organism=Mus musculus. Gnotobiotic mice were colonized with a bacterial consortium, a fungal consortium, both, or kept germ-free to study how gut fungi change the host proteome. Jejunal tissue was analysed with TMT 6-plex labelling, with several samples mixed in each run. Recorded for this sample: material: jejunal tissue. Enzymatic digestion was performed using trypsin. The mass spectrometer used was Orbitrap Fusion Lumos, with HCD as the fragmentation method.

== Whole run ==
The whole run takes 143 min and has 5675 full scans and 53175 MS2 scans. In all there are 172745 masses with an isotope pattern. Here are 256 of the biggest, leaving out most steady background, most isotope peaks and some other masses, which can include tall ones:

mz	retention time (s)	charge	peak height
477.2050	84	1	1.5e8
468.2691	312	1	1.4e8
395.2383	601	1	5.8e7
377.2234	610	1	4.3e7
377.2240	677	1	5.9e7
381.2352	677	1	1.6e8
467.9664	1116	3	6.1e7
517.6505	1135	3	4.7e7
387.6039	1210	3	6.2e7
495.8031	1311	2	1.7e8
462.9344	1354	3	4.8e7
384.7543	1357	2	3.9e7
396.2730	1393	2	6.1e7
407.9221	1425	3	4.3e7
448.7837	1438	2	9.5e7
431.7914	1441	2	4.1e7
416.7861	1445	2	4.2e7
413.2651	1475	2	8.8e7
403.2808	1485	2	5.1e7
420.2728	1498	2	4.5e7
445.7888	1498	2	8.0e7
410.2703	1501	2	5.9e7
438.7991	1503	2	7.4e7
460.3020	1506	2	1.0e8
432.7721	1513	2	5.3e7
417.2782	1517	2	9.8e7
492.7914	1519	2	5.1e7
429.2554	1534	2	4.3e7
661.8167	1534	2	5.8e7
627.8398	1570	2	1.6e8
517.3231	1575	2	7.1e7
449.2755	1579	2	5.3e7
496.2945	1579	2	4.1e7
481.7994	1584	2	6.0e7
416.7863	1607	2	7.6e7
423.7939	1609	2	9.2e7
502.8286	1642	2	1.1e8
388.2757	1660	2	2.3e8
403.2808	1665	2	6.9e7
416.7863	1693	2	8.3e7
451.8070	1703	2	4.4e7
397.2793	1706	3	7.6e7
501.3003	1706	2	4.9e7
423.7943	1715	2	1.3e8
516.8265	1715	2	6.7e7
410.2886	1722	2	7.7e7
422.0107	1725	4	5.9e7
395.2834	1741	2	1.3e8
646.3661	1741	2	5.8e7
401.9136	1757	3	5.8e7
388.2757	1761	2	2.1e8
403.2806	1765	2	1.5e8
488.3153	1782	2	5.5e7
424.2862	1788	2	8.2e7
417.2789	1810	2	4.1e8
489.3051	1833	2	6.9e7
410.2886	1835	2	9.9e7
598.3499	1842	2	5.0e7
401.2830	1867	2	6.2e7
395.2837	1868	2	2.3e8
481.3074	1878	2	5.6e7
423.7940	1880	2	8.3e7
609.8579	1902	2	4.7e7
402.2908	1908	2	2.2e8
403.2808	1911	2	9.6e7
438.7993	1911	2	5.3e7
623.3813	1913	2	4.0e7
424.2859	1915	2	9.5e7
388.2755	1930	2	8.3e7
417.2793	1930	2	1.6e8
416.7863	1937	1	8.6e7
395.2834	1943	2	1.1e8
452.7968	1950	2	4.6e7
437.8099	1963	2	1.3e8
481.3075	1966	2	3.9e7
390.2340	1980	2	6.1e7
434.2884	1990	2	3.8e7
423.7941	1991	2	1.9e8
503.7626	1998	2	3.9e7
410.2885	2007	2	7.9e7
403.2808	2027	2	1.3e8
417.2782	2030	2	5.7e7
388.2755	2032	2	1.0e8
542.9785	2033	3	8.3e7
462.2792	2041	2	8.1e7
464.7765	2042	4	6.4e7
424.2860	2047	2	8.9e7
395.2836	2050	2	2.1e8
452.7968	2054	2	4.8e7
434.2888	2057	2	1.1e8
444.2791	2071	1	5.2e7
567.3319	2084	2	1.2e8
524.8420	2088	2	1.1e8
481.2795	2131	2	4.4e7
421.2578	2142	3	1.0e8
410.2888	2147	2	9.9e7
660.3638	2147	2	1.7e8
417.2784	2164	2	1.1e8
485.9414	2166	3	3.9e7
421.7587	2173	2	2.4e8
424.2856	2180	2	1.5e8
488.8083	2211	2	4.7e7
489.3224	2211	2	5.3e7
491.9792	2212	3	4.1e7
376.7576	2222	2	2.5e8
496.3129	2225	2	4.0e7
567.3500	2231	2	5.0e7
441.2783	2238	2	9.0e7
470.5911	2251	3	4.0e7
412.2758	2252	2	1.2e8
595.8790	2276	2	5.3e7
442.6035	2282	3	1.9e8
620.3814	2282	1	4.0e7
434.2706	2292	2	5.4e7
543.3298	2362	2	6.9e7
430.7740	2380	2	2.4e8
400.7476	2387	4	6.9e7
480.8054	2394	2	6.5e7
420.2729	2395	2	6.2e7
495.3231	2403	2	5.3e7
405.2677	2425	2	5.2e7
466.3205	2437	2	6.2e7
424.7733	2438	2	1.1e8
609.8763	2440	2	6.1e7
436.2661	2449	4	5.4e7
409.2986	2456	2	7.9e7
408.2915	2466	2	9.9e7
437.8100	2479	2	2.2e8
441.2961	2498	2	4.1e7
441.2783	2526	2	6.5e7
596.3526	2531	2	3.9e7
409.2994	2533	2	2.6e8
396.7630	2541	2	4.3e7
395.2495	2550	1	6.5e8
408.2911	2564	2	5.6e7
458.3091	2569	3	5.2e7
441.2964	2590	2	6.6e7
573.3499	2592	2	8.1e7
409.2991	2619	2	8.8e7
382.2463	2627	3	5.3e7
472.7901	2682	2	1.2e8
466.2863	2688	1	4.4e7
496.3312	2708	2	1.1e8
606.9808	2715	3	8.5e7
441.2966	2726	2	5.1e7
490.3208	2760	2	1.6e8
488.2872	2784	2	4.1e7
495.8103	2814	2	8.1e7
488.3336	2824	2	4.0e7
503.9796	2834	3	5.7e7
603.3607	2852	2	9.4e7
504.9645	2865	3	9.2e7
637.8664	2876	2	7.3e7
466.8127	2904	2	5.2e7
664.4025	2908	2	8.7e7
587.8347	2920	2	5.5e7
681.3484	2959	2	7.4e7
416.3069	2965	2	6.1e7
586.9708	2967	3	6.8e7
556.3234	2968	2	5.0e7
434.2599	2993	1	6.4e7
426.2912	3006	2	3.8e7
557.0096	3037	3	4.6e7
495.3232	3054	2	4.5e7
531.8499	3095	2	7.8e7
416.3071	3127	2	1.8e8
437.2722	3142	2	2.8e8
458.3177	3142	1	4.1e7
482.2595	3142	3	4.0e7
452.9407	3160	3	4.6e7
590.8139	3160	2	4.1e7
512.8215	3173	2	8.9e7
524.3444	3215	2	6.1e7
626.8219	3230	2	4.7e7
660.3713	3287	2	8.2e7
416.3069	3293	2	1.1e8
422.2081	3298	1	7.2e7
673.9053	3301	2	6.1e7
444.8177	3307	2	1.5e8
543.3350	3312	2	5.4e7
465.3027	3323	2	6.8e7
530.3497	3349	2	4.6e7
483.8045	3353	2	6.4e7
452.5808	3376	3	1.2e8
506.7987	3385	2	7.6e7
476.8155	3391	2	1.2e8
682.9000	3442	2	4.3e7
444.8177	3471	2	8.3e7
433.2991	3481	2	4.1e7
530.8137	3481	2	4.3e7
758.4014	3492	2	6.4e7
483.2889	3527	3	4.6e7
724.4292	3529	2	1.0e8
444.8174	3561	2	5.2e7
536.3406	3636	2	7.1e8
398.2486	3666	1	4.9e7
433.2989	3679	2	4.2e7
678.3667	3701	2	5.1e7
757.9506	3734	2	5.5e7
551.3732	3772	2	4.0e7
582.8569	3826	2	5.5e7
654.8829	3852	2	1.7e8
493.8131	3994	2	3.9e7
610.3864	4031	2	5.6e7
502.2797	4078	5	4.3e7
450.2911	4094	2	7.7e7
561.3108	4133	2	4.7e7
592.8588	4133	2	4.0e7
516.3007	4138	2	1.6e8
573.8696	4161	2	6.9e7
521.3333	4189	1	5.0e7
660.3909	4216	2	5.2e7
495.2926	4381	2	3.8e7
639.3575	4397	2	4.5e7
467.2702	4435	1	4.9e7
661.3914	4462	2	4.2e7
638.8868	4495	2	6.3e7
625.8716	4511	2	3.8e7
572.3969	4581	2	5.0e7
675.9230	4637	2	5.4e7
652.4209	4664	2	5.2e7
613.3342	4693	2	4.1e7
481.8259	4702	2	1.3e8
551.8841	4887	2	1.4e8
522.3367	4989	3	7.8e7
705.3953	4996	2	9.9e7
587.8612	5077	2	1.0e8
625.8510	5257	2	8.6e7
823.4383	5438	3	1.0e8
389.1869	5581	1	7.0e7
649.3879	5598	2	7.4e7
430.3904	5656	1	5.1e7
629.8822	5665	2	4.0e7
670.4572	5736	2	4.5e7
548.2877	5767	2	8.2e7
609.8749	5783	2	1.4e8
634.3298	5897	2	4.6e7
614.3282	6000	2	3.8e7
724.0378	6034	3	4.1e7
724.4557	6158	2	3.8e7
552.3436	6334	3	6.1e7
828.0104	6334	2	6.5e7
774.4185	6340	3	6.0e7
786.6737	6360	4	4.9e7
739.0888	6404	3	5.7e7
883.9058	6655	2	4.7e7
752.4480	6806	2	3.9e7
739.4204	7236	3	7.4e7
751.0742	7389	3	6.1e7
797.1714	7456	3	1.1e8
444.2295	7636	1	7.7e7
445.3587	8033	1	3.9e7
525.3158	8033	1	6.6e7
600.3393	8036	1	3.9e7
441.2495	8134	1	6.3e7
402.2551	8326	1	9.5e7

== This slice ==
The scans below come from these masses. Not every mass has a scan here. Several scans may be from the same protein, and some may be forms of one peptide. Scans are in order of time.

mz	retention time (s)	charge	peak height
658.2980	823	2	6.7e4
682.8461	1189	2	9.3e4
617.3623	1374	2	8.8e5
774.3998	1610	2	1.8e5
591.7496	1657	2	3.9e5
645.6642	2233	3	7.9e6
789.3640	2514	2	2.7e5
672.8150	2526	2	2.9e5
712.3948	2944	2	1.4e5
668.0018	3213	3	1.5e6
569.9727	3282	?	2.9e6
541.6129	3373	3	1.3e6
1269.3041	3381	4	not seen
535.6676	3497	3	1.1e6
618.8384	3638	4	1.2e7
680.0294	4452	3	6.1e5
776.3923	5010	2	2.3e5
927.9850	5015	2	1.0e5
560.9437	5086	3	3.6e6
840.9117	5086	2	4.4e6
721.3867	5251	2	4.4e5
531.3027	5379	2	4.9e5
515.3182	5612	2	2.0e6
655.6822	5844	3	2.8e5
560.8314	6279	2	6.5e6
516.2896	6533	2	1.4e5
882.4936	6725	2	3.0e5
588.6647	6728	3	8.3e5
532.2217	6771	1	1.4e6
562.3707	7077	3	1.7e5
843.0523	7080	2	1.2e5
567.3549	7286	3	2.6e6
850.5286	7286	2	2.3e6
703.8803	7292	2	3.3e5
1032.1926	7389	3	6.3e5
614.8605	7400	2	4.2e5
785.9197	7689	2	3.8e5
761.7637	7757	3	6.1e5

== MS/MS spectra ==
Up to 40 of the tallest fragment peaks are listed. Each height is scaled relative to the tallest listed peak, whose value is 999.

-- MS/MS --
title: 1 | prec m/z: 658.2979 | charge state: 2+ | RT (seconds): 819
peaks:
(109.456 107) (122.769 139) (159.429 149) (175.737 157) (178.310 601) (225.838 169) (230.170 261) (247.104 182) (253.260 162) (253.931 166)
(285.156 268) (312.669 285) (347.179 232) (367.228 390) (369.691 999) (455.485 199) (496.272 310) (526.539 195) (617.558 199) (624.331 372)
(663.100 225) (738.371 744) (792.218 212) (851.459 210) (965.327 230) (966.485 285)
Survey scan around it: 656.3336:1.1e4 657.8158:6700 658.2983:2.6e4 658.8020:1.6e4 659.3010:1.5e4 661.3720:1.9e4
Possible peptides:
1. (+229.16)-HEQNIDC(+57.02)GGG 0.99
Protein: Calreticulin (Calr, P14211)
Interpreted peaks: 738.371 b_4; 367.228 b_1; 624.331 b_3; 496.272 b_2; 966.485 b_6; 230.170 intact tag; 851.459 b_5

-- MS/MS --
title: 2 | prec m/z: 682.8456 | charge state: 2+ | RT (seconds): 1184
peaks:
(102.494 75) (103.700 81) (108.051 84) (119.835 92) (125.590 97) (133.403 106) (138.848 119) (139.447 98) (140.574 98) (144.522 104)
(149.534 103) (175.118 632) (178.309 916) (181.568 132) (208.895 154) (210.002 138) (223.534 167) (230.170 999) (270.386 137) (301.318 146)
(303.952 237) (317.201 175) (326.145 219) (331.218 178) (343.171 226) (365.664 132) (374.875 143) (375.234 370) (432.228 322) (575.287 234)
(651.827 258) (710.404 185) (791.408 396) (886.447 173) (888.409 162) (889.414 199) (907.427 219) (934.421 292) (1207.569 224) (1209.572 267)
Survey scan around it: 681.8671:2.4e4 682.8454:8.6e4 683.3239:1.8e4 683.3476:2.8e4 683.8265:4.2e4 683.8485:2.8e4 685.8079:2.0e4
Possible peptides: unassigned

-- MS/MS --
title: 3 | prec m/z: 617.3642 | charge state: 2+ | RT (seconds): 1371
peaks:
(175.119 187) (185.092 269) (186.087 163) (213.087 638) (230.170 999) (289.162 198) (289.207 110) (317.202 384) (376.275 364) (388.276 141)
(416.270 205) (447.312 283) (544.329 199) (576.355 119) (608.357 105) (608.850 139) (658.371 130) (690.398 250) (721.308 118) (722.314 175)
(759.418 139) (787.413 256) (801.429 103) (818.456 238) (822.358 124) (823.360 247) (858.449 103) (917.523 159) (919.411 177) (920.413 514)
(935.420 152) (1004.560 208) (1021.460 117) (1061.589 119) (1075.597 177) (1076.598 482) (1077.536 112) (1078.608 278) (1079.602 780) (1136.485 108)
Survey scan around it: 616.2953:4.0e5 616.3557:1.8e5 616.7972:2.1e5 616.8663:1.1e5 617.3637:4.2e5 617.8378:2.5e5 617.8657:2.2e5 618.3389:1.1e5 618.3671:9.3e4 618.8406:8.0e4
Possible peptides:
1. (+229.16)-SVQNEAK(+229.16) 0.60
2. (+229.16)-VSQNEAK(+229.16) 0.10
Two adjacent residues could be the other way round.
Interpreted peaks for the leading candidate: 230.170 intact tag; 317.202 b_1; 376.275 y_1; 447.312 y_2; 787.413 b_5; 690.398 y_4; 818.456 y_5; 416.270 b_2; 544.329 b_3; 917.523 y_6; 388.276 a_2; 759.418 a_5; 608.850 p-17^2; 658.371 b_4; 576.355 y_3; 289.207 a_1; 608.357 p-18^2; 801.429 y_5-17; 858.449 b_6

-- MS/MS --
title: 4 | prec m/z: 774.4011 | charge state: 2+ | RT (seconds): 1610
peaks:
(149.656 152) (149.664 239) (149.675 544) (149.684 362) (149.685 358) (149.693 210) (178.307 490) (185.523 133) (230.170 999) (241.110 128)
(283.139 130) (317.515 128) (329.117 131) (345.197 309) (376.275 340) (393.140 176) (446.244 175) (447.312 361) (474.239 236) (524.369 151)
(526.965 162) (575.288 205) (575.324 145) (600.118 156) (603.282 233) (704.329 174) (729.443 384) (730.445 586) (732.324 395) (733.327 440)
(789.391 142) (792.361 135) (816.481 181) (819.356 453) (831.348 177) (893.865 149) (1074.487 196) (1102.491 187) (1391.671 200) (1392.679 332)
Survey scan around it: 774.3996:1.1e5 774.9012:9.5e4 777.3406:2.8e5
Possible peptides:
1. (+229.16)-DEEESPGQAK(+229.16) 0.99
Protein: Calreticulin (Calr, P14211)
Interpreted peaks: 230.170 intact tag; 819.356 b_5; 732.324 b_4; 729.443 y_5; 447.312 y_2; 376.275 y_1; 345.197 b_1; 474.239 b_2; 603.282 b_3; 575.288 a_3; 816.481 y_6; 446.244 a_2; 704.329 a_4; 283.139 int PGQ

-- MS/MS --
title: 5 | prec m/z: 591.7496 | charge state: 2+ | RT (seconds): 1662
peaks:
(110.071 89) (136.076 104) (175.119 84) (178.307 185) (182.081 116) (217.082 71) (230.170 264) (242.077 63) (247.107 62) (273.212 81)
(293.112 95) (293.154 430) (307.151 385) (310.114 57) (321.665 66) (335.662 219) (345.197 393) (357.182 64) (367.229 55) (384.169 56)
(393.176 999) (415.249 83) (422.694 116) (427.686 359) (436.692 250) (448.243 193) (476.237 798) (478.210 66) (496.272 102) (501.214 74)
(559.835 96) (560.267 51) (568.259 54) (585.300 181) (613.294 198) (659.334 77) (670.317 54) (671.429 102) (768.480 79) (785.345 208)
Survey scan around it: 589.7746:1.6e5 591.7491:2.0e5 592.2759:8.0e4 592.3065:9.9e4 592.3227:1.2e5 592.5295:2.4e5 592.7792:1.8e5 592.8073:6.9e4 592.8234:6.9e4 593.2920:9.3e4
Possible peptides:
1. (+229.16)-DMHGDSEY 0.99
Protein: Calreticulin (Calr, P14211)
Interpreted peaks: 393.176 b_5^2; 476.237 b_2; 345.197 b_1; 427.686 b_6-18^2; 230.170 intact tag; 436.692 b_6^2; 335.662 b_4^2; 785.345 b_5; 613.294 b_3; 448.243 a_2; 585.300 a_3; 182.081 y_1; 136.076 Y immonium; 293.112 y_2-18; 110.071 H immonium; 501.214 b_7^2; 217.082 int SE; 310.114 int HGD; 384.169 b_5-18^2; 670.317 b_4

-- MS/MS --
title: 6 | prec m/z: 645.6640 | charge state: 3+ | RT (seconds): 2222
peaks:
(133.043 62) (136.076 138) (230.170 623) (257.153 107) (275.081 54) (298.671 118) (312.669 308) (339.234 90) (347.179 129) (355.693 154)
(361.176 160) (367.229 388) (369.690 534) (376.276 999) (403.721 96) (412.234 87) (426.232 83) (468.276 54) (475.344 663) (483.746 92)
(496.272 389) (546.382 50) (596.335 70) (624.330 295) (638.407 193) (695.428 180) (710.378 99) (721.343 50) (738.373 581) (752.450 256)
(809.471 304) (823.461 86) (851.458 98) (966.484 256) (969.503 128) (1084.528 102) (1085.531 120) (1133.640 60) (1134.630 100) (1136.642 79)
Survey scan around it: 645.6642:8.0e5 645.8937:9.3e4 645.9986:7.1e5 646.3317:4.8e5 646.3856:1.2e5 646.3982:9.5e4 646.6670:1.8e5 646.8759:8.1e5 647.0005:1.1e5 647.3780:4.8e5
Against scan 1, the neutral mass is about 619.39 Da heavier. Recurring here: scan 1's b_1, b_2, b_3, b_4, b_5 and b_6.
Possible peptides:
1. (+229.16)-HEQNIDC(+57.02)GGGYVK(+229.16) 0.99
Protein: Calreticulin (Calr, P14211)
Interpreted peaks: 376.276 y_1; 475.344 y_2; 230.170 intact tag; 738.373 b_4; 369.690 b_4^2; 496.272 b_2; 367.229 b_1; 312.669 b_3^2; 809.471 y_6; 624.330 b_3; 752.450 y_5; 966.484 b_6; 638.407 y_3; 695.428 y_4; 361.176 b_4-17^2; 136.076 Y immonium; 969.503 y_7; 1085.531 y_8 iso1; 1084.528 y_8; 710.378 a_4; 851.458 b_5; 483.746 b_6^2; 339.234 a_1; 823.461 a_5; 426.232 b_5^2; 596.335 a_3; 133.043 C(cam) immonium; 468.276 a_2; 275.081 int C(+57.02)GG; 721.343 b_4-17

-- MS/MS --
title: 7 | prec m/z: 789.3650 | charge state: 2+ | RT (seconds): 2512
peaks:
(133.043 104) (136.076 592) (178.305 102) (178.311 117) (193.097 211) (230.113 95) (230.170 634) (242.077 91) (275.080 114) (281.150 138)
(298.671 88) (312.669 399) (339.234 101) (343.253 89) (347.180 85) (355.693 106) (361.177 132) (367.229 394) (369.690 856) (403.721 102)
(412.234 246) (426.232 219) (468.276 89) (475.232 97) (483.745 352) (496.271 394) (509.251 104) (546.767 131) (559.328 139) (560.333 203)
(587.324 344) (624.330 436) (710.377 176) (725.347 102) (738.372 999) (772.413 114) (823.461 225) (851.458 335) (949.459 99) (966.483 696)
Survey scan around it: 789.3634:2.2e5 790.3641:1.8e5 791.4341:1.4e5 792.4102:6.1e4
Relative to scan 1, this peptide measures about 262.13 Da heavier. Recurring here: scan 1's b_1, b_2, b_3, b_4, b_5 and b_6.
Possible peptides:
1. (+229.16)-HEQNIDC(+57.02)GGGYV 0.99
Protein: Calreticulin (Calr, P14211)
Interpreted peaks: 738.372 b_4; 966.483 b_6; 230.170 intact tag; 136.076 Y immonium; 624.330 b_3; 367.229 b_1; 496.271 b_2; 483.745 b_6^2; 851.458 b_5; 823.461 a_5; 710.377 a_4; 281.150 y_2; 275.080 int C(+57.02)GG; 133.043 C(cam) immonium; 339.234 a_1; 949.459 b_6-17; 475.232 b_6-17^2; 468.276 a_2

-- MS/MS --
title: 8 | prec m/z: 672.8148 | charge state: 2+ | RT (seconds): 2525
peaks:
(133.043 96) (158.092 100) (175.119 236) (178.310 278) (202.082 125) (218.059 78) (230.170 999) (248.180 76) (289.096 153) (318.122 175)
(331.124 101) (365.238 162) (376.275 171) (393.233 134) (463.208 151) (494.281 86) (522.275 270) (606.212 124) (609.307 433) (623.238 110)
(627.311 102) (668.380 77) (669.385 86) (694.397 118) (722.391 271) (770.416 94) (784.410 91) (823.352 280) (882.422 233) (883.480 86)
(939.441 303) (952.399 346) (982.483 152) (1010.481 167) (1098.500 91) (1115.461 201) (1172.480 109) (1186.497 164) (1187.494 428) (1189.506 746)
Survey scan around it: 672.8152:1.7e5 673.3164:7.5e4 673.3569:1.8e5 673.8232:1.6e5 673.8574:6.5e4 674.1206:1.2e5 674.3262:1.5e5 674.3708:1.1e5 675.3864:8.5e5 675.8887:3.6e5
Possible peptides:
1. (+229.16)-YESLC(+57.02)GAC(+57.02)R 0.99
Protein: Gamma-interferon-inducible lysosomal thiol reductase (Ifi30, Q9ESY9)
Interpreted peaks: 230.170 intact tag; 609.307 b_3; 952.399 y_8; 939.441 b_6; 823.352 y_7; 722.391 b_4; 522.275 b_2; 175.119 y_1; 882.422 b_5; 318.122 y_2-17; 1010.481 b_7; 365.238 a_1; 289.096 int C(+57.02)GA; 982.483 a_7; 463.208 y_4; 393.233 b_1; 606.212 y_5-17; 694.397 a_4; 623.238 y_5; 158.092 y_1-17; 133.043 C(cam) immonium; 494.281 a_2; 218.059 int C(+57.02)G

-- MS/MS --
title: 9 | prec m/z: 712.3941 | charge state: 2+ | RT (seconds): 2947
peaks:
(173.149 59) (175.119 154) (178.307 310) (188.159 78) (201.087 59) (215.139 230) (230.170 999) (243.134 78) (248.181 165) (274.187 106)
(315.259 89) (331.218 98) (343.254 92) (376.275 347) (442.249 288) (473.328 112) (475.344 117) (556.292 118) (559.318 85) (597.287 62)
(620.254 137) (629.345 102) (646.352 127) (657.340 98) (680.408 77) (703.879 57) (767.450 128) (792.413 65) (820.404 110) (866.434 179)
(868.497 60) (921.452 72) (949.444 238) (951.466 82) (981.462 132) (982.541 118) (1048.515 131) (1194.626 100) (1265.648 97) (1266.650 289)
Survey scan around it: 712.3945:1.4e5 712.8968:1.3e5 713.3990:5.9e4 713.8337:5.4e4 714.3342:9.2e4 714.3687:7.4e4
Possible peptides:
1. (+229.16)-PDNTYEVK(+229.16) 0.99
Protein: Calreticulin (Calr, P14211)
Interpreted peaks: 230.170 intact tag; 376.275 y_1; 442.249 b_2; 949.444 b_6; 1048.515 b_7; 767.450 y_4; 556.292 b_3; 982.541 y_6; 475.344 y_2; 820.404 b_5; 629.345 a_4; 657.340 b_4; 921.452 a_6; 792.413 a_5; 868.497 y_5; 703.879 p-17^2

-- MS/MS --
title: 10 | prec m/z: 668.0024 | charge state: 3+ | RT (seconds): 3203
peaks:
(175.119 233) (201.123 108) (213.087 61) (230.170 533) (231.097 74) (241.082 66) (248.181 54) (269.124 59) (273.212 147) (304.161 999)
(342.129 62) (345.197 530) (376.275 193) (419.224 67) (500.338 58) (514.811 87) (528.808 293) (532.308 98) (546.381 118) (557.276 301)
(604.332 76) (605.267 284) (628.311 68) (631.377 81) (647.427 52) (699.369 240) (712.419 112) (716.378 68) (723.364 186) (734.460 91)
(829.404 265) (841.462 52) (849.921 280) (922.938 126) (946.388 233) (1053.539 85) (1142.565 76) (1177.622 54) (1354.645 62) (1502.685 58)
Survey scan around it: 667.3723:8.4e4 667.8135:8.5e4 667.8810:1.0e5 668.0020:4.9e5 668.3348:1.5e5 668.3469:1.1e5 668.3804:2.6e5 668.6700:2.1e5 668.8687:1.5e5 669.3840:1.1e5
Possible peptides:
1. (+229.16)-DPDAAK(+229.16)PEDWDER 0.99
Protein: Calreticulin (Calr, P14211)
Interpreted peaks: 304.161 y_2; 230.170 intact tag; 345.197 b_1; 557.276 b_3; 528.808 b_6^2; 605.267 y_4; 849.921 b_11^2; 829.404 y_12^2; 699.369 b_9^2; 175.119 y_1; 946.388 y_7; 723.364 y_10^2; 712.419 int PDAAK(+229.16); 628.311 b_4; 342.129 int PED; 213.087 int PD; 500.338 int AAK(+229.16)

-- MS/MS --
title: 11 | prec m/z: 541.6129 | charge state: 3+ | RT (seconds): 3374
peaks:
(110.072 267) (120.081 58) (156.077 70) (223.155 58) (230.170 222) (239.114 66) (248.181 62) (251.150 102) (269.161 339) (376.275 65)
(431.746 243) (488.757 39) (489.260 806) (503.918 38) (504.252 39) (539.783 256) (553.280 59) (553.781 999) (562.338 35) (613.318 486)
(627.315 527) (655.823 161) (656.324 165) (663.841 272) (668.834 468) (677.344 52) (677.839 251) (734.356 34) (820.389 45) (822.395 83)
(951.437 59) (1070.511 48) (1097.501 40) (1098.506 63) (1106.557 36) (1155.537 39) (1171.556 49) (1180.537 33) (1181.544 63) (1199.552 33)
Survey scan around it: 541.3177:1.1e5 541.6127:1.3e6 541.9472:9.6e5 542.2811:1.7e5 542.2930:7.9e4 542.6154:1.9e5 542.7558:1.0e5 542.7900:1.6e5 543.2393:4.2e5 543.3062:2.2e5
Possible peptides:
1. (+229.16)-C(+57.02)K(+229.16)DDEFTHL 0.95
Protein: Calreticulin (Calr, P14211)
Interpreted peaks: 553.781 b_5^2; 489.260 b_4^2; 627.315 b_6^2; 668.834 b_7-18^2; 269.161 y_2; 110.072 H immonium; 677.839 b_7^2; 431.746 b_3^2; 230.170 intact tag; 251.150 y_2-18; 239.114 int TH; 120.081 F immonium; 1106.557 b_5

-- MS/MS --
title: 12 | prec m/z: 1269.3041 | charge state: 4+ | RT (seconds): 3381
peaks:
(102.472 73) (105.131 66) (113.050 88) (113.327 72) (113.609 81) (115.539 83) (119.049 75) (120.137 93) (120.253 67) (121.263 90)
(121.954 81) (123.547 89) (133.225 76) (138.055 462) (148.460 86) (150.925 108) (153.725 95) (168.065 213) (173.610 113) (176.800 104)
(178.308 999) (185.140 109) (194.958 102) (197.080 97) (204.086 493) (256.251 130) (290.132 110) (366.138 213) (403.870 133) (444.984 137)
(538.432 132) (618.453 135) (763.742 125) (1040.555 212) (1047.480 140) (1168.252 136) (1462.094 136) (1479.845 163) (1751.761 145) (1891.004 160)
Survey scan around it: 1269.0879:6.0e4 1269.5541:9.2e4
Possible peptides: no reliable match

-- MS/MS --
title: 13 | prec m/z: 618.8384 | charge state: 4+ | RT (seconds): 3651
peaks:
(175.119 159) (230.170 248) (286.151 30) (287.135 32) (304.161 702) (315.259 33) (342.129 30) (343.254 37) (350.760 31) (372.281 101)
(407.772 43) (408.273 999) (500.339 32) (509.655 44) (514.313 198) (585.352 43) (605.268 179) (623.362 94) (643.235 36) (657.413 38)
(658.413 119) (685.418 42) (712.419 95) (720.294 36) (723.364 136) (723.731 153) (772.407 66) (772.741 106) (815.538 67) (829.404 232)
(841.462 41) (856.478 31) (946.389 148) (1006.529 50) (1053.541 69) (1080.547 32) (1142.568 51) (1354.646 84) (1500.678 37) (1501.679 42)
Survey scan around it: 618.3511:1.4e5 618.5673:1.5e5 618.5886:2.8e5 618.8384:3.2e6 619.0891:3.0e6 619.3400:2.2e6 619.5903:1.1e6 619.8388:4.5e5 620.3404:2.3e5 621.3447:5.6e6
Against scan 10, the neutral mass is about 470.34 Da heavier. Shared peaks include that scan's y_1, y_2, y_4, y_7, y_10^2 and y_12^2. Moved by the same mass: scan 10's b_1 to 815.538 (b_3 here).
Possible peptides:
1. (+229.16)-IK(+229.16)DPDAAK(+229.16)PEDWDER 0.99
Protein: Calreticulin (Calr, P14211)
Interpreted peaks: 408.273 b_3^2; 304.161 y_2; 230.170 intact tag; 829.404 y_12^2; 514.313 b_5^2; 605.268 y_4; 175.119 y_1; 723.731 b_13^3; 946.389 y_7; 723.364 y_10^2; 712.419 int PDAAK(+229.16); 623.362 b_11^3; 815.538 b_3; 509.655 b_8^3; 585.352 b_7^2; 343.254 b_1; 720.294 y_5; 643.235 int PEDWD; 315.259 a_1; 287.135 y_2-17; 500.339 int AAK(+229.16); 350.760 b_2^2; 286.151 y_2-18; 342.129 int PED

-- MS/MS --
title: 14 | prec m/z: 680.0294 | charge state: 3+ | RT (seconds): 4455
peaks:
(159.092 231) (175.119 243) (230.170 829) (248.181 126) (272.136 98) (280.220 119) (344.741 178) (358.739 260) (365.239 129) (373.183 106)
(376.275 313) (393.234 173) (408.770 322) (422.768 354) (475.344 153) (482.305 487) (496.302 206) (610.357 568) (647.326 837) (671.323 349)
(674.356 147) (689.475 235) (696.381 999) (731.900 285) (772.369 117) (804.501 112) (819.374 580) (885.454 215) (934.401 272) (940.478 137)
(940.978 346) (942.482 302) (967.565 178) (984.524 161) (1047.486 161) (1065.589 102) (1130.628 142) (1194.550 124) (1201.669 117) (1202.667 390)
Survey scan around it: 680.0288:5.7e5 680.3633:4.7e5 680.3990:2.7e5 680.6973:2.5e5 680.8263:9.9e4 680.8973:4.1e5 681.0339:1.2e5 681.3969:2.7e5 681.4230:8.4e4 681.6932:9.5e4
Possible peptides:
1. (+229.16)-K(+229.16)EQFLDGDAWTNR 0.99
Protein: Calreticulin (Calr, P14211)
Interpreted peaks: 696.381 b_8^2; 647.326 y_5; 230.170 intact tag; 819.374 y_7; 610.357 b_6^2; 422.768 b_3^2; 731.900 b_9^2; 934.401 y_8; 358.739 b_2^2; 175.119 y_1; 159.092 W immonium; 496.302 b_4^2; 1047.486 y_9; 674.356 p-17^3; 1194.550 y_10; 373.183 y_3-17; 272.136 y_2-17

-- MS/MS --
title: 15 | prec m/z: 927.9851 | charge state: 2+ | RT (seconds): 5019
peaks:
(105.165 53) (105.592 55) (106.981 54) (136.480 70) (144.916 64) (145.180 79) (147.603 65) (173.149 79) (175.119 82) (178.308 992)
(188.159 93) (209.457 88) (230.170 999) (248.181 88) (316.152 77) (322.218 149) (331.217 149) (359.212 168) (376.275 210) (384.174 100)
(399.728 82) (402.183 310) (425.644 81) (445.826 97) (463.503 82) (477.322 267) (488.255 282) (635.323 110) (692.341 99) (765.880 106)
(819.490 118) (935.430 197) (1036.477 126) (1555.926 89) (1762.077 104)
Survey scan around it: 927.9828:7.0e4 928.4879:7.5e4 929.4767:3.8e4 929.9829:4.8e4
Possible peptides:
1. (+229.16)-EEFGNETWGVTK(+229.16) 0.99
Protein: Calreticulin (Calr, P14211)
Interpreted peaks: 230.170 intact tag; 488.255 b_2; 477.322 y_2; 376.275 y_1; 935.430 b_6; 359.212 b_1; 331.217 a_1; 1036.477 b_7; 819.490 y_5; 635.323 b_3; 692.341 b_4

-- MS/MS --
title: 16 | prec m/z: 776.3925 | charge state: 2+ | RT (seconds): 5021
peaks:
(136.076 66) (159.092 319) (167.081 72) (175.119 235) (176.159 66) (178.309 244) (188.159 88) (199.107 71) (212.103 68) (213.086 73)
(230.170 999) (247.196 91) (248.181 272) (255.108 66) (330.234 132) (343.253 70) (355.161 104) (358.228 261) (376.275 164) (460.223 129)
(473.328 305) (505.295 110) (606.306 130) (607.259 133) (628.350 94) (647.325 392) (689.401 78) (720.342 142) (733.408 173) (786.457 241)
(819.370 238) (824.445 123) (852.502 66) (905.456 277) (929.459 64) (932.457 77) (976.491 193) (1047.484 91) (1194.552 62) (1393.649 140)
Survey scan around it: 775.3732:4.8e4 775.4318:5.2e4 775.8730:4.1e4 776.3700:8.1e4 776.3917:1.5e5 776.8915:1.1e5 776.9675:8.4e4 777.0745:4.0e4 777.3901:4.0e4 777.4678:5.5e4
Compared with scan 14, the neutral mass is about 486.30 Da lighter. Recurring here: scan 14's y_1, y_5, y_7, y_9 and y_10.
Possible peptides:
1. (+229.16)-QFLDGDAWTNR 0.99
Protein: Calreticulin (Calr, P14211)
Interpreted peaks: 230.170 intact tag; 647.325 y_5; 159.092 W immonium; 905.456 b_6; 358.228 b_1; 819.370 y_7; 175.119 y_1; 976.491 b_7; 733.408 b_4; 330.234 a_1; 505.295 b_2; 1047.484 y_9; 1194.552 y_10

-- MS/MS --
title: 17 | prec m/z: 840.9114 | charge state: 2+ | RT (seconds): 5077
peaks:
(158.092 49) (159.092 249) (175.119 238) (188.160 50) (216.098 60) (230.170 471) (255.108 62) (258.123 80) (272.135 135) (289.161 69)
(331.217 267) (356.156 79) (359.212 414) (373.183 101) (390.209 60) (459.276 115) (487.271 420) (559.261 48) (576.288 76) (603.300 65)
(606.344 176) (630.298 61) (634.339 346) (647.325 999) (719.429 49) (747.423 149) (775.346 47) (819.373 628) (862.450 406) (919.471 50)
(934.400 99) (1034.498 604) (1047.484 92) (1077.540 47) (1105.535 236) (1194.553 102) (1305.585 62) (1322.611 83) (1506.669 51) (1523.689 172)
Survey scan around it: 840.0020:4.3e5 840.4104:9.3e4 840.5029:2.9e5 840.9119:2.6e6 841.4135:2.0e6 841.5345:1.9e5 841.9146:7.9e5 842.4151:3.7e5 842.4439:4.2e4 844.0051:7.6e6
Relative to scan 16, this peptide measures about 129.04 Da heavier. Recurring here: scan 16's y_1, y_5, y_7, y_9 and y_10. Shifted by that mass: that scan's b_1 to 487.271 (b_2 here), b_2 to 634.339 (b_3 here), b_4 to 862.450 (b_5 here), b_6 to 1034.498 (b_7 here), b_7 to 1105.535 (b_8 here).
Possible peptides:
1. (+229.16)-EQFLDGDAWTNR 0.99
Protein: Calreticulin (Calr, P14211)
Interpreted peaks: 647.325 y_5; 819.373 y_7; 1034.498 b_7; 230.170 intact tag; 487.271 b_2; 359.212 b_1; 862.450 b_5; 634.339 b_3; 331.217 a_1; 159.092 W immonium; 175.119 y_1; 1105.535 b_8; 606.344 a_3; 747.423 b_4; 272.135 y_2-17; 459.276 a_2; 1194.553 y_10; 373.183 y_3-17; 934.400 y_8; 1047.484 y_9; 1322.611 y_11; 258.123 int AW; 576.288 y_4; 289.161 y_2; 1305.585 y_11-17; 630.298 y_5-17; 216.098 int TN; 390.209 y_3; 919.471 b_6; 158.092 y_1-17; 719.429 a_4; 559.261 y_4-17; 1077.540 a_8

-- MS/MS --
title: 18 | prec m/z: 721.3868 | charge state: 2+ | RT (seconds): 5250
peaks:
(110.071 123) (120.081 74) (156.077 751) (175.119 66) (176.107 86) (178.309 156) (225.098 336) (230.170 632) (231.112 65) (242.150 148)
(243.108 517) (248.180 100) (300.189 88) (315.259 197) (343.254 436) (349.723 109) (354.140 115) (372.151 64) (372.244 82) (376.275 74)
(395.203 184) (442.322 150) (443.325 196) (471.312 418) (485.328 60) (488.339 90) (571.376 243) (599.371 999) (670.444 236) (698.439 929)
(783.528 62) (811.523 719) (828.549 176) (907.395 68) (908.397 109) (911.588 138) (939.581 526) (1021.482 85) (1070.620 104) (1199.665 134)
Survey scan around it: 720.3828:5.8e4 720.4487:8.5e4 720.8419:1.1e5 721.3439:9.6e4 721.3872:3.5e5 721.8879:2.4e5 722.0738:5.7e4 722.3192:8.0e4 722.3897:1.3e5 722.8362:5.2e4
Possible peptides:
1. (+229.16)-LQQVLQMESH 0.99
Protein: Importin subunit beta-1 (Kpnb1, P70168)
Interpreted peaks: 599.371 b_3; 698.439 b_4; 156.077 y_1; 811.523 b_5; 230.170 intact tag; 939.581 b_6; 243.108 y_2; 343.254 b_1; 471.312 b_2; 225.098 y_2-18; 571.376 a_3; 670.444 a_4; 315.259 a_1; 242.150 int LQ; 911.588 a_6; 1199.665 b_8; 110.071 H immonium; 354.140 y_3-18; 1070.620 b_7; 372.151 y_3; 783.528 a_5

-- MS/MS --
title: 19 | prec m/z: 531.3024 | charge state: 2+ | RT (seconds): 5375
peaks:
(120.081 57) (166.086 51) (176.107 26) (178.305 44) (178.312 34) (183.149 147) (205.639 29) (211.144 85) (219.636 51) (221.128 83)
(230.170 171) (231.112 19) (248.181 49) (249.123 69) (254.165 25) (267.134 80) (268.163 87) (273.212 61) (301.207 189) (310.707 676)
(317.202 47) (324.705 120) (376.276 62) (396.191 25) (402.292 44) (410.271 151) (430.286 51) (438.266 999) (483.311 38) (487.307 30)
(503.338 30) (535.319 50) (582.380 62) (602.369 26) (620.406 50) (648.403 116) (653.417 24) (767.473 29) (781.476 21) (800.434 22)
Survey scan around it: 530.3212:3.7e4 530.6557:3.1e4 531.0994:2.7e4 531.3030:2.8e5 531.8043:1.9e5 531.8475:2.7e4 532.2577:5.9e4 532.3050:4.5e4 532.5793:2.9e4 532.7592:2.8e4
Possible peptides:
1. (+229.16)-AHPLFTF 0.99
Protein: Glutathione peroxidase 1 (Gpx1, P11352)
Interpreted peaks: 438.266 b_2; 301.207 b_1; 230.170 intact tag; 410.271 a_2; 183.149 int PL-28; 324.705 b_4^2; 648.403 b_4; 211.144 int PL; 267.134 y_2; 249.123 y_2-18; 273.212 a_1; 120.081 F immonium; 166.086 y_1; 620.406 a_4; 535.319 b_3; 396.191 y_3-18

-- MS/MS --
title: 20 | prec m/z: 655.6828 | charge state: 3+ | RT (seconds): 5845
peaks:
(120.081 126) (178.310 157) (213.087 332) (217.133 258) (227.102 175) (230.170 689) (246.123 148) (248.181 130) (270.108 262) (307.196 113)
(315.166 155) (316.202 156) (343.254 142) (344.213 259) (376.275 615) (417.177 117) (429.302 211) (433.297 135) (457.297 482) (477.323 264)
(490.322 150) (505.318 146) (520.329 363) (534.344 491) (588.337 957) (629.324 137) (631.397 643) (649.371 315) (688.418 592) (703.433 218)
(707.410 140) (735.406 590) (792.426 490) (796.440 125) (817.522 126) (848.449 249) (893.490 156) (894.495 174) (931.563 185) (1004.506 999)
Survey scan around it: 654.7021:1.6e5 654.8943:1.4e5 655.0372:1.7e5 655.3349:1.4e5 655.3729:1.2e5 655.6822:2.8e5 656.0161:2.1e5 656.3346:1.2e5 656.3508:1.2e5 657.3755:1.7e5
Possible peptides:
1. (+229.16)-NIMFGPDIC(+57.02)GPGTK(+229.16) 0.99
Protein: Calreticulin (Calr, P14211)
Interpreted peaks: 1004.506 b_7; 588.337 b_3; 230.170 intact tag; 631.397 y_4; 376.275 y_1; 688.418 y_5; 735.406 b_4; 534.344 y_3; 792.426 b_5; 457.297 b_2; 213.087 int PD; 477.323 y_2; 270.108 int GPD; 344.213 b_1; 848.449 y_6; 429.302 a_2; 316.202 y_4^2; 707.410 a_4; 120.081 F immonium; 417.177 int FGPD; 307.196 y_4-18^2

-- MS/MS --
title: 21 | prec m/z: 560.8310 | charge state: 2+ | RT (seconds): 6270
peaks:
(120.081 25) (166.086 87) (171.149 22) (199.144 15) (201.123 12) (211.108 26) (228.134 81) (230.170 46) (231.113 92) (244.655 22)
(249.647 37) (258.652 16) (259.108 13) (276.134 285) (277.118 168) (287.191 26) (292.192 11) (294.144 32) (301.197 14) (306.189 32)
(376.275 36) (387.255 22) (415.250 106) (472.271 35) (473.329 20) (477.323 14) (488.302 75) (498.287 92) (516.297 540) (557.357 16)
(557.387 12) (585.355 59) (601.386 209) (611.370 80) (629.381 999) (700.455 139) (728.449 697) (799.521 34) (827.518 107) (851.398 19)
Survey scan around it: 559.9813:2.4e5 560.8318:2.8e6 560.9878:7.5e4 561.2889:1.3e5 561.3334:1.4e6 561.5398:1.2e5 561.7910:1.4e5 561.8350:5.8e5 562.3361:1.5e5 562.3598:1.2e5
Possible peptides:
1. (+229.16)-GQTLVVQF 0.99
Protein: Calreticulin (Calr, P14211)
Interpreted peaks: 629.381 b_4; 728.449 b_5; 516.297 b_3; 276.134 y_2-18; 601.386 a_4; 277.118 y_2-17; 700.455 a_5; 827.518 b_6; 415.250 b_2; 498.287 b_3-18; 166.086 y_1; 228.134 int VQ; 611.370 b_4-18; 488.302 a_3; 230.170 intact tag; 799.521 a_6; 294.144 y_2; 287.191 b_1; 120.081 F immonium; 387.255 a_2; 171.149 int VV-28; 199.144 int VV

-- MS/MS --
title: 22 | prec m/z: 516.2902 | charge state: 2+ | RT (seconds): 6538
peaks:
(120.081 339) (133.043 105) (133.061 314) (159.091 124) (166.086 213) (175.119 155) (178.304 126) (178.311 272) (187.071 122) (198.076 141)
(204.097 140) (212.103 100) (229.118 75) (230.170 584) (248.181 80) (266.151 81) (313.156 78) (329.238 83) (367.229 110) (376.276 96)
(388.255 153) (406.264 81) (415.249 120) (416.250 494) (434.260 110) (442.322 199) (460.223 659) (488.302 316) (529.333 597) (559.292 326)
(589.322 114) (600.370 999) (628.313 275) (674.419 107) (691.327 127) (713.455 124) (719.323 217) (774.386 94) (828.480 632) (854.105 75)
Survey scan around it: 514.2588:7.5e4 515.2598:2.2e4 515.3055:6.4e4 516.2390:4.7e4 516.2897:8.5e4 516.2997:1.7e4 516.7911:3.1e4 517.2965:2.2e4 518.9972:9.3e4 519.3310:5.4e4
Possible peptides:
1. (+229.16)-WLAIDAN 0.99
Protein: Importin subunit beta-1 (Kpnb1, P70168)
Interpreted peaks: 600.370 b_3; 828.480 b_5; 529.333 b_2; 230.170 intact tag; 416.250 b_1; 133.061 y_1; 388.255 a_1; 204.097 y_2; 713.455 b_4; 159.091 W immonium; 187.071 y_2-17; 229.118 int ID

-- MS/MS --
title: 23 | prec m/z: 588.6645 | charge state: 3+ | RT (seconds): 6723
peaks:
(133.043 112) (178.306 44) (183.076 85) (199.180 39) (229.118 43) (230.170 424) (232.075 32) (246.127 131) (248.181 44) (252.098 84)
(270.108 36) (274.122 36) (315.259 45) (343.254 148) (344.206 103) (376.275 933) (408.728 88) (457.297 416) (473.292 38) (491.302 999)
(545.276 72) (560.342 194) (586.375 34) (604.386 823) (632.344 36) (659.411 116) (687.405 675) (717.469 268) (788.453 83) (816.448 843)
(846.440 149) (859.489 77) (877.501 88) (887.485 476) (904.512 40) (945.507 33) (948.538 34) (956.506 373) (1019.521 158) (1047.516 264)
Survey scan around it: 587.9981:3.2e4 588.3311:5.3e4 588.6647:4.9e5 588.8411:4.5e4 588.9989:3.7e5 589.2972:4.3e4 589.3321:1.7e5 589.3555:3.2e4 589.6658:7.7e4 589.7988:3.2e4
Possible peptides:
1. (+229.16)-LNMVEAC(+57.02)LLDK(+229.16) 0.99
Protein: Gamma-interferon-inducible lysosomal thiol reductase (Ifi30, Q9ESY9)
Interpreted peaks: 491.302 y_2; 376.275 y_1; 816.448 b_5; 604.386 y_3; 687.405 b_4; 887.485 b_6; 230.170 intact tag; 457.297 b_2; 717.469 y_4; 1047.516 b_7; 560.342 a_3; 1019.521 a_7; 343.254 b_1; 246.127 int C(+57.02)L-28; 659.411 a_4; 133.043 C(cam) immonium; 877.501 y_5; 788.453 a_5; 859.489 y_5-18; 315.259 a_1; 229.118 int VE; 473.292 y_2-18; 274.122 int C(+57.02)L; 586.375 y_3-18; 948.538 y_6; 232.075 int AC(+57.02)

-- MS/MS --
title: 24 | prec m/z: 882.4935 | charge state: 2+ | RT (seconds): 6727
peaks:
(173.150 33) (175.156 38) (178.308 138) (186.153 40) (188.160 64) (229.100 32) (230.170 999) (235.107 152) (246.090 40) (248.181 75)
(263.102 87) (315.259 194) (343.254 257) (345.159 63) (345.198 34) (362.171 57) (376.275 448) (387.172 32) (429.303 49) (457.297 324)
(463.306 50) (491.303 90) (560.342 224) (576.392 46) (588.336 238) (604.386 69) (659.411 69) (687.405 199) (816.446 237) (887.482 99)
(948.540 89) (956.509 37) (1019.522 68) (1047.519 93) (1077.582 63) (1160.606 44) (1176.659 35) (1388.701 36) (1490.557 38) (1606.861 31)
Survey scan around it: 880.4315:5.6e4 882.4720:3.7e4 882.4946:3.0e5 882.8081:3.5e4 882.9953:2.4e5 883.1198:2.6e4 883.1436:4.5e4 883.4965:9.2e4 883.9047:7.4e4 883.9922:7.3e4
Same neutral mass as scan 23, at another charge and at about the same time. Recurring here: scan 23's b_4, b_5, b_6, b_7, y_1, y_2, y_3 and y_6.
Possible peptides:
1. (+229.16)-LNMVEAC(+57.02)LLDK(+229.16) 0.99
Protein: Gamma-interferon-inducible lysosomal thiol reductase (Ifi30, Q9ESY9)
Interpreted peaks: 230.170 intact tag; 376.275 y_1; 457.297 b_2; 343.254 b_1; 588.336 b_3; 816.446 b_5; 560.342 a_3; 687.405 b_4; 315.259 a_1; 887.482 b_6; 1047.519 b_7; 491.303 y_2; 948.540 y_6; 604.386 y_3; 659.411 a_4; 1019.522 a_7; 345.159 int NMV; 1077.582 y_7; 429.303 a_2; 1160.606 b_8; 246.090 int NM; 1388.701 b_10; 1176.659 y_8

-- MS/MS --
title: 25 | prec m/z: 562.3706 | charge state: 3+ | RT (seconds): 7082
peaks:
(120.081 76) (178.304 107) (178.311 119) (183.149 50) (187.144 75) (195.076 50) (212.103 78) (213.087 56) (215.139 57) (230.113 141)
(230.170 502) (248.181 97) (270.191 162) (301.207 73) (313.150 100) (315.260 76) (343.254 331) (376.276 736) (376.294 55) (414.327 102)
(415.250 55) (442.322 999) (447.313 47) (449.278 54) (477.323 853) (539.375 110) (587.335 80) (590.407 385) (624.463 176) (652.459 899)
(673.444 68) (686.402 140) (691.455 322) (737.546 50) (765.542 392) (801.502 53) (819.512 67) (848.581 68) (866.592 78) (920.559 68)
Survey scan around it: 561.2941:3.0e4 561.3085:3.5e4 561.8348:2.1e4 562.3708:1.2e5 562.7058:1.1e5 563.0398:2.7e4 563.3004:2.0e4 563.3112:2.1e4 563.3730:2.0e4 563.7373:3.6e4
Possible peptides:
1. (+229.16)-LVPILTQTLTK(+229.16) 0.99
Protein: Importin subunit beta-1 (Kpnb1, P70168)
Interpreted peaks: 442.322 b_2; 652.459 b_4; 477.323 y_2; 376.276 y_1; 230.170 intact tag; 765.542 b_5; 590.407 y_3; 343.254 b_1; 691.455 y_4; 624.463 a_4; 230.113 int TQ; 539.375 b_3; 414.327 a_2; 212.103 int TQ-18; 866.592 b_6; 315.260 a_1; 187.144 int LT-28; 920.559 y_6; 673.444 y_4-18; 848.581 b_6-18; 819.512 y_5; 215.139 int LT; 801.502 y_5-18; 737.546 a_5

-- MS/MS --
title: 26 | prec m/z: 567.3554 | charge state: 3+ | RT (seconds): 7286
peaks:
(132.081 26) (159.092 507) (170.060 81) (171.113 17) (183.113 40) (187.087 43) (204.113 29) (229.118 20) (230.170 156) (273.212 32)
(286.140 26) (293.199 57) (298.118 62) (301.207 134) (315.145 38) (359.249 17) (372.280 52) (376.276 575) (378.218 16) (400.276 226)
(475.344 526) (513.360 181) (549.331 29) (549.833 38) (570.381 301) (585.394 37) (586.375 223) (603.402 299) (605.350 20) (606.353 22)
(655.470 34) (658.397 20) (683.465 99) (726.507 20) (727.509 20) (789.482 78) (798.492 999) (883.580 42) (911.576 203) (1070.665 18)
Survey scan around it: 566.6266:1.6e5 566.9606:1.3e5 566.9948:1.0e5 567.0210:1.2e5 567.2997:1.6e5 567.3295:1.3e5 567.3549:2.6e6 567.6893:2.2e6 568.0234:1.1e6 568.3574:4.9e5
Possible peptides:
1. (+229.16)-AVLGLDLWQVK(+229.16) 0.99
Protein: Calreticulin (Calr, P14211)
Interpreted peaks: 798.492 b_6; 376.276 y_1; 475.344 y_2; 159.092 W immonium; 570.381 b_4; 603.402 y_3; 400.276 b_2; 586.375 y_3-17; 911.576 b_7; 513.360 b_3; 230.170 intact tag; 301.207 b_1; 683.465 b_5; 789.482 y_4; 372.280 a_2; 883.580 a_7; 315.145 int WQ; 585.394 y_3-18; 655.470 a_5; 273.212 a_1; 286.140 int GLD; 229.118 int LD; 171.113 int LG; 359.249 y_1-17

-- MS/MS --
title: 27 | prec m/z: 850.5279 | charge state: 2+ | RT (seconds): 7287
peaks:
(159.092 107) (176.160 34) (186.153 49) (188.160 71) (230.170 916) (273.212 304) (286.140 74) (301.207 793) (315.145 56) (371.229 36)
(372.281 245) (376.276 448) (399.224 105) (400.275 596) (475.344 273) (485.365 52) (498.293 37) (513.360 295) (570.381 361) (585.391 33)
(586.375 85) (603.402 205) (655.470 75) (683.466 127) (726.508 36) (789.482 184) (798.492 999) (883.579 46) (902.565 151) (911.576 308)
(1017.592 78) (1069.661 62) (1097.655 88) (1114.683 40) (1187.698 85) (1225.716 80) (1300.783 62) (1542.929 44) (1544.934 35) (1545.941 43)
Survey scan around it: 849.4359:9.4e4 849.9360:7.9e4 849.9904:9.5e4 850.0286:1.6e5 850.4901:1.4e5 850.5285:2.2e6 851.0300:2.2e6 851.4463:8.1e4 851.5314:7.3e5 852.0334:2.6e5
Same neutral mass as scan 26, in a different charge state and at about the same time. Recurring here: scan 26's b_4, b_5, b_6, b_7, y_1, y_2, y_3 and y_4.
Possible peptides:
1. (+229.16)-AVLGLDLWQVK(+229.16) 0.99
Protein: Calreticulin (Calr, P14211)
Interpreted peaks: 798.492 b_6; 230.170 intact tag; 301.207 b_1; 400.275 b_2; 376.276 y_1; 570.381 b_4; 911.576 b_7; 273.212 a_1; 513.360 b_3; 475.344 y_2; 372.281 a_2; 603.402 y_3; 789.482 y_4; 902.565 y_5; 683.466 b_5; 159.092 W immonium; 399.224 int LGLD; 1097.655 b_8; 586.375 y_3-17; 1187.698 y_8; 1225.716 b_9; 1017.592 y_6; 655.470 a_5; 286.140 int GLD; 1069.661 a_8; 1300.783 y_9; 315.145 int WQ; 485.365 a_3; 883.579 a_7; 585.391 y_3-18

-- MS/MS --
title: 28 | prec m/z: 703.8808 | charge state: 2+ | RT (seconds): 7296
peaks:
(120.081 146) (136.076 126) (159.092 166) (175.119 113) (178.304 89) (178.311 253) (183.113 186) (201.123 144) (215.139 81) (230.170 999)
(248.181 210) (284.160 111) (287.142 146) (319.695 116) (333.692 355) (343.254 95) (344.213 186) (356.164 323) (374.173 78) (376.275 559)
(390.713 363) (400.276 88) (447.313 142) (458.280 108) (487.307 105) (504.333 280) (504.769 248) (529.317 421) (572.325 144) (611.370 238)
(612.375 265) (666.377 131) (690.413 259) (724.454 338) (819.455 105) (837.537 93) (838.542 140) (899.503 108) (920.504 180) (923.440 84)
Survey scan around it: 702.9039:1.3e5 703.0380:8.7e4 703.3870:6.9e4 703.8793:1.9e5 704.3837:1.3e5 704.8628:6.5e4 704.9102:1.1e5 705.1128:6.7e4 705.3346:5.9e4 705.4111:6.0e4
Possible peptides:
1. (+42.01)-MISITEWQK(+229.16) 0.99
Protein: Vesicle transport protein GOT1A (Golt1a, Q9DCQ3)
Interpreted peaks: 230.170 intact tag; 376.275 y_1; 356.164 b_3-18; 504.333 y_2; 690.413 y_3; 920.504 y_5; 159.092 W immonium; 287.142 b_2; 487.307 y_2-17; 819.455 y_4; 374.173 b_3

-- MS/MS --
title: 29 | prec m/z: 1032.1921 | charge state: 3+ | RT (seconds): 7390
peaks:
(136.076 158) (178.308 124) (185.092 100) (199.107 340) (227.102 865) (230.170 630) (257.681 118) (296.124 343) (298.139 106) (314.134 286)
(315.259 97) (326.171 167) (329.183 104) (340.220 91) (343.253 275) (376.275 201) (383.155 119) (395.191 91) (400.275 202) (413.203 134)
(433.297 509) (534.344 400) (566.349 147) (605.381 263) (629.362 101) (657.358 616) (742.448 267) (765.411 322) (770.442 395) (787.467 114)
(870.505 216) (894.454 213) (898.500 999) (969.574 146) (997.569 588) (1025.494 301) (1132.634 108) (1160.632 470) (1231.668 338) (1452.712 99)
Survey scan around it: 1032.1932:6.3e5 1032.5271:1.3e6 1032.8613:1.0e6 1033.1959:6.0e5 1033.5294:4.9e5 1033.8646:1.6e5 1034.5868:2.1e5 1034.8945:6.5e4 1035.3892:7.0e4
Possible peptides:
1. (+229.16)-LGPC(+57.02)LQVYAPEVSPESIMEC(+57.02)ATGK(+229.16) 0.99
Protein: Gamma-interferon-inducible lysosomal thiol reductase (Ifi30, Q9ESY9)
Interpreted peaks: 898.500 b_6; 227.102 int PE; 230.170 intact tag; 657.358 b_4; 997.569 b_7; 433.297 y_2; 1160.632 b_8; 534.344 y_3; 770.442 b_5; 296.124 int SPE-18; 199.107 int PE-28; 1231.668 b_9; 765.411 y_5; 1025.494 y_7; 314.134 int SPE; 343.253 b_1; 742.448 a_5; 605.381 y_4; 870.505 a_6; 894.454 y_6; 400.275 b_2; 376.275 y_1; 326.171 int PEV; 136.076 Y immonium; 969.574 a_7; 413.203 int PEVS; 1132.634 a_8; 298.139 int APE; 629.362 a_4; 185.092 int SP; 315.259 a_1

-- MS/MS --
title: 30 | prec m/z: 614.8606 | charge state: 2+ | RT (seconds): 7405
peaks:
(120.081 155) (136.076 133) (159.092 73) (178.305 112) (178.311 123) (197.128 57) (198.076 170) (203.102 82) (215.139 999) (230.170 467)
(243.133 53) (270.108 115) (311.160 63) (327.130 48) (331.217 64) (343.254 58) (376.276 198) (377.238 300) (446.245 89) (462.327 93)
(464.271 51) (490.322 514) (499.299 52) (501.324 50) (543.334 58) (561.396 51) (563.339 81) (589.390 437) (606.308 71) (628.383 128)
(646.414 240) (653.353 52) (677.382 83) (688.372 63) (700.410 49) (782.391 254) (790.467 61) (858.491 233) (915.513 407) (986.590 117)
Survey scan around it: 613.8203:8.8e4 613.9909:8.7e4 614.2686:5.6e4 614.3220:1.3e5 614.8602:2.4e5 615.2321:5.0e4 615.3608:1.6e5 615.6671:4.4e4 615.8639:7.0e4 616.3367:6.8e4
Possible peptides:
1. (+229.16)-FLVGPDGVPV 0.99
Protein: Glutathione peroxidase 1 (Gpx1, P11352) (or a close relative)
Interpreted peaks: 215.139 y_2; 490.322 b_2; 230.170 intact tag; 589.390 b_3; 915.513 b_7; 377.238 b_1; 646.414 b_4; 858.491 b_6; 120.081 F immonium; 270.108 int GPD; 462.327 a_2; 197.128 y_2-18; 561.396 a_3; 327.130 int GPDG

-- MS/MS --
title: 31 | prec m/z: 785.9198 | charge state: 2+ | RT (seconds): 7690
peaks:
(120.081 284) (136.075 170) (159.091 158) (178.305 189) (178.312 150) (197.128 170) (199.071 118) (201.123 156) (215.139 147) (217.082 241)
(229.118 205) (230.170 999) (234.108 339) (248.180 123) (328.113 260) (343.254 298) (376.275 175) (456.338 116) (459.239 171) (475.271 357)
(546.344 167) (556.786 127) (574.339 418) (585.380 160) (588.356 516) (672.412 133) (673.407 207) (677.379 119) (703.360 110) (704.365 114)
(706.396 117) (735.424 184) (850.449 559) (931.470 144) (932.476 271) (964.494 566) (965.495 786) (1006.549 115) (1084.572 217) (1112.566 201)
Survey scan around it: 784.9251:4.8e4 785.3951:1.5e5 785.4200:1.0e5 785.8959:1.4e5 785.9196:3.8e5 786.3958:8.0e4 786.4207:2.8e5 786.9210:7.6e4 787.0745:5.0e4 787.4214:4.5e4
Possible peptides:
1. (+229.16)-SGTIFDNFLITN 0.99
Protein: Calreticulin (Calr, P14211)
Interpreted peaks: 230.170 intact tag; 964.494 b_7; 850.449 b_6; 588.356 b_4; 475.271 b_3; 234.108 y_2; 120.081 F immonium; 217.082 y_2-17; 735.424 b_5; 704.365 y_6-17

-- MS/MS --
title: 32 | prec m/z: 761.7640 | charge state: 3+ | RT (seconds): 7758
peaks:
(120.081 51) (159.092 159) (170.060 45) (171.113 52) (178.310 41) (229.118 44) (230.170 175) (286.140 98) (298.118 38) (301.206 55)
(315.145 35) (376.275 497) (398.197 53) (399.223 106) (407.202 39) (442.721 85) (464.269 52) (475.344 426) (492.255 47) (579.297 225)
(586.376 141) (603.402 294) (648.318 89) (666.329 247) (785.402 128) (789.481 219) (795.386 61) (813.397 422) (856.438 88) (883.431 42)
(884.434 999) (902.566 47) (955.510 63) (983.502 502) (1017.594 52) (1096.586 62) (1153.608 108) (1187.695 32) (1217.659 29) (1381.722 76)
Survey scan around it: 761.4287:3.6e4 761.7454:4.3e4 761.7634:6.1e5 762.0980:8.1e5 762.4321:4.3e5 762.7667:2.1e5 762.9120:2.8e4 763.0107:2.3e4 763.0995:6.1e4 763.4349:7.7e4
Compared with scan 26, this peptide measures about 583.23 Da heavier. The peaks in common include scan 26's b_1, y_1, y_2, y_3 and y_4. Moved by the same mass: scan 26's b_2 to 983.502 (b_7 here), b_3 to 1096.586 (b_8 here), b_4 to 1153.608 (b_9 here), b_6 to 1381.722 (b_11 here).
Possible peptides:
1. (+229.16)-AYDSFAVLGLDLWQVK(+229.16) 0.99
Protein: Calreticulin (Calr, P14211)
Interpreted peaks: 884.434 b_6; 983.502 b_7; 376.275 y_1; 475.344 y_2; 813.397 b_5; 603.402 y_3; 666.329 b_4; 579.297 b_3; 789.481 y_4; 230.170 intact tag; 159.092 W immonium; 586.376 y_3-17; 785.402 a_5; 1153.608 b_9; 399.223 int LGLD; 286.140 int GLD; 648.318 b_4-18; 856.438 a_6; 1381.722 b_11; 955.510 a_7; 1096.586 b_8; 795.386 b_5-18; 301.206 b_1; 171.113 int AV; 464.269 b_2; 1017.594 y_6; 120.081 F immonium; 902.566 y_5; 229.118 int LD; 315.145 int WQ; 1187.695 y_8

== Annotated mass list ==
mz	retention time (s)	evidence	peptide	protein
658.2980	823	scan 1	(+229.16)-HEQNIDC(+57.02)GGG	Calr
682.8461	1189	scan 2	unassigned	-
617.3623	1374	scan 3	(+229.16)-SVQNEAK(+229.16) (uncertain)	-
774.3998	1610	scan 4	(+229.16)-DEEESPGQAK(+229.16)	Calr
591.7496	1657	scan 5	(+229.16)-DMHGDSEY	Calr
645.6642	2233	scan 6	(+229.16)-HEQNIDC(+57.02)GGGYVK(+229.16)	Calr
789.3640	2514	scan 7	(+229.16)-HEQNIDC(+57.02)GGGYV	Calr
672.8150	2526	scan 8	(+229.16)-YESLC(+57.02)GAC(+57.02)R	Ifi30
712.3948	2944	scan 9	(+229.16)-PDNTYEVK(+229.16)	Calr
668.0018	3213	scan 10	(+229.16)-DPDAAK(+229.16)PEDWDER	Calr
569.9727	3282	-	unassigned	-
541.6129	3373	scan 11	(+229.16)-C(+57.02)K(+229.16)DDEFTHL	Calr
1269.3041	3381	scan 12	unassigned	-
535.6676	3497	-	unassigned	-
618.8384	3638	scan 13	(+229.16)-IK(+229.16)DPDAAK(+229.16)PEDWDER	Calr
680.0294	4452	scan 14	(+229.16)-K(+229.16)EQFLDGDAWTNR	Calr
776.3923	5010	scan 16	(+229.16)-QFLDGDAWTNR	Calr
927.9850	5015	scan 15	(+229.16)-EEFGNETWGVTK(+229.16)	Calr
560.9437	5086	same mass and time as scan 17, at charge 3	(+229.16)-EQFLDGDAWTNR	Calr
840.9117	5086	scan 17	(+229.16)-EQFLDGDAWTNR	Calr
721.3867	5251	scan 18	(+229.16)-LQQVLQMESH	Kpnb1
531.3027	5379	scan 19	(+229.16)-AHPLFTF	Gpx1
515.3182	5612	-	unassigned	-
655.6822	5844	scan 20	(+229.16)-NIMFGPDIC(+57.02)GPGTK(+229.16)	Calr
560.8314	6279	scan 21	(+229.16)-GQTLVVQF	Calr
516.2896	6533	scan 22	(+229.16)-WLAIDAN	Kpnb1
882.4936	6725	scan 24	(+229.16)-LNMVEAC(+57.02)LLDK(+229.16)	Ifi30
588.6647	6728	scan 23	(+229.16)-LNMVEAC(+57.02)LLDK(+229.16)	Ifi30
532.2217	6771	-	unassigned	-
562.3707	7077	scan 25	(+229.16)-LVPILTQTLTK(+229.16)	Kpnb1
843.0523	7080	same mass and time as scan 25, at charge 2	(+229.16)-LVPILTQTLTK(+229.16)	Kpnb1
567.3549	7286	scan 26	(+229.16)-AVLGLDLWQVK(+229.16)	Calr
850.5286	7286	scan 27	(+229.16)-AVLGLDLWQVK(+229.16)	Calr
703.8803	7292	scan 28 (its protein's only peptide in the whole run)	(+42.01)-MISITEWQK(+229.16)	Golt1a (rests on one peptide)
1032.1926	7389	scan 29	(+229.16)-LGPC(+57.02)LQVYAPEVSPESIMEC(+57.02)ATGK(+229.16)	Ifi30
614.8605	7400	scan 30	(+229.16)-FLVGPDGVPV	Gpx1 (or a close relative)
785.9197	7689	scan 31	(+229.16)-SGTIFDNFLITN	Calr
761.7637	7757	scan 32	(+229.16)-AYDSFAVLGLDLWQVK(+229.16)	Calr

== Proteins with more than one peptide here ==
- Scans 1, 4, 5, 6, 7, 9, 10, 11, 13, 14, 15, 16, 17, 20, 21, 26, 27, 31 and 32: 18 peptides of Calreticulin (Calr, P14211). These scans cover residues 24-36, 88-95, 99-111, 121-142, 163-171, 178-185, 208-222, 307-334, 340-351 and 404-413 of its 416 residues.
- Scans 8, 23, 24 and 29: 3 peptides of Gamma-interferon-inducible lysosomal thiol reductase (Ifi30, Q9ESY9). These scans cover residues 65-73, 123-133 and 156-179 of its 248 residues.
- Scans 18, 22 and 25: 3 peptides of Importin subunit beta-1 (Kpnb1, P70168). These scans cover residues 80-86, 322-332 and 558-567 of its 876 residues.
- Scans 19 and 30: 2 peptides of Glutathione peroxidase 1 (Gpx1, P11352). These scans cover residues 120-126 and 165-174 of its 201 residues. 1 of the peptides could also come from a close relative.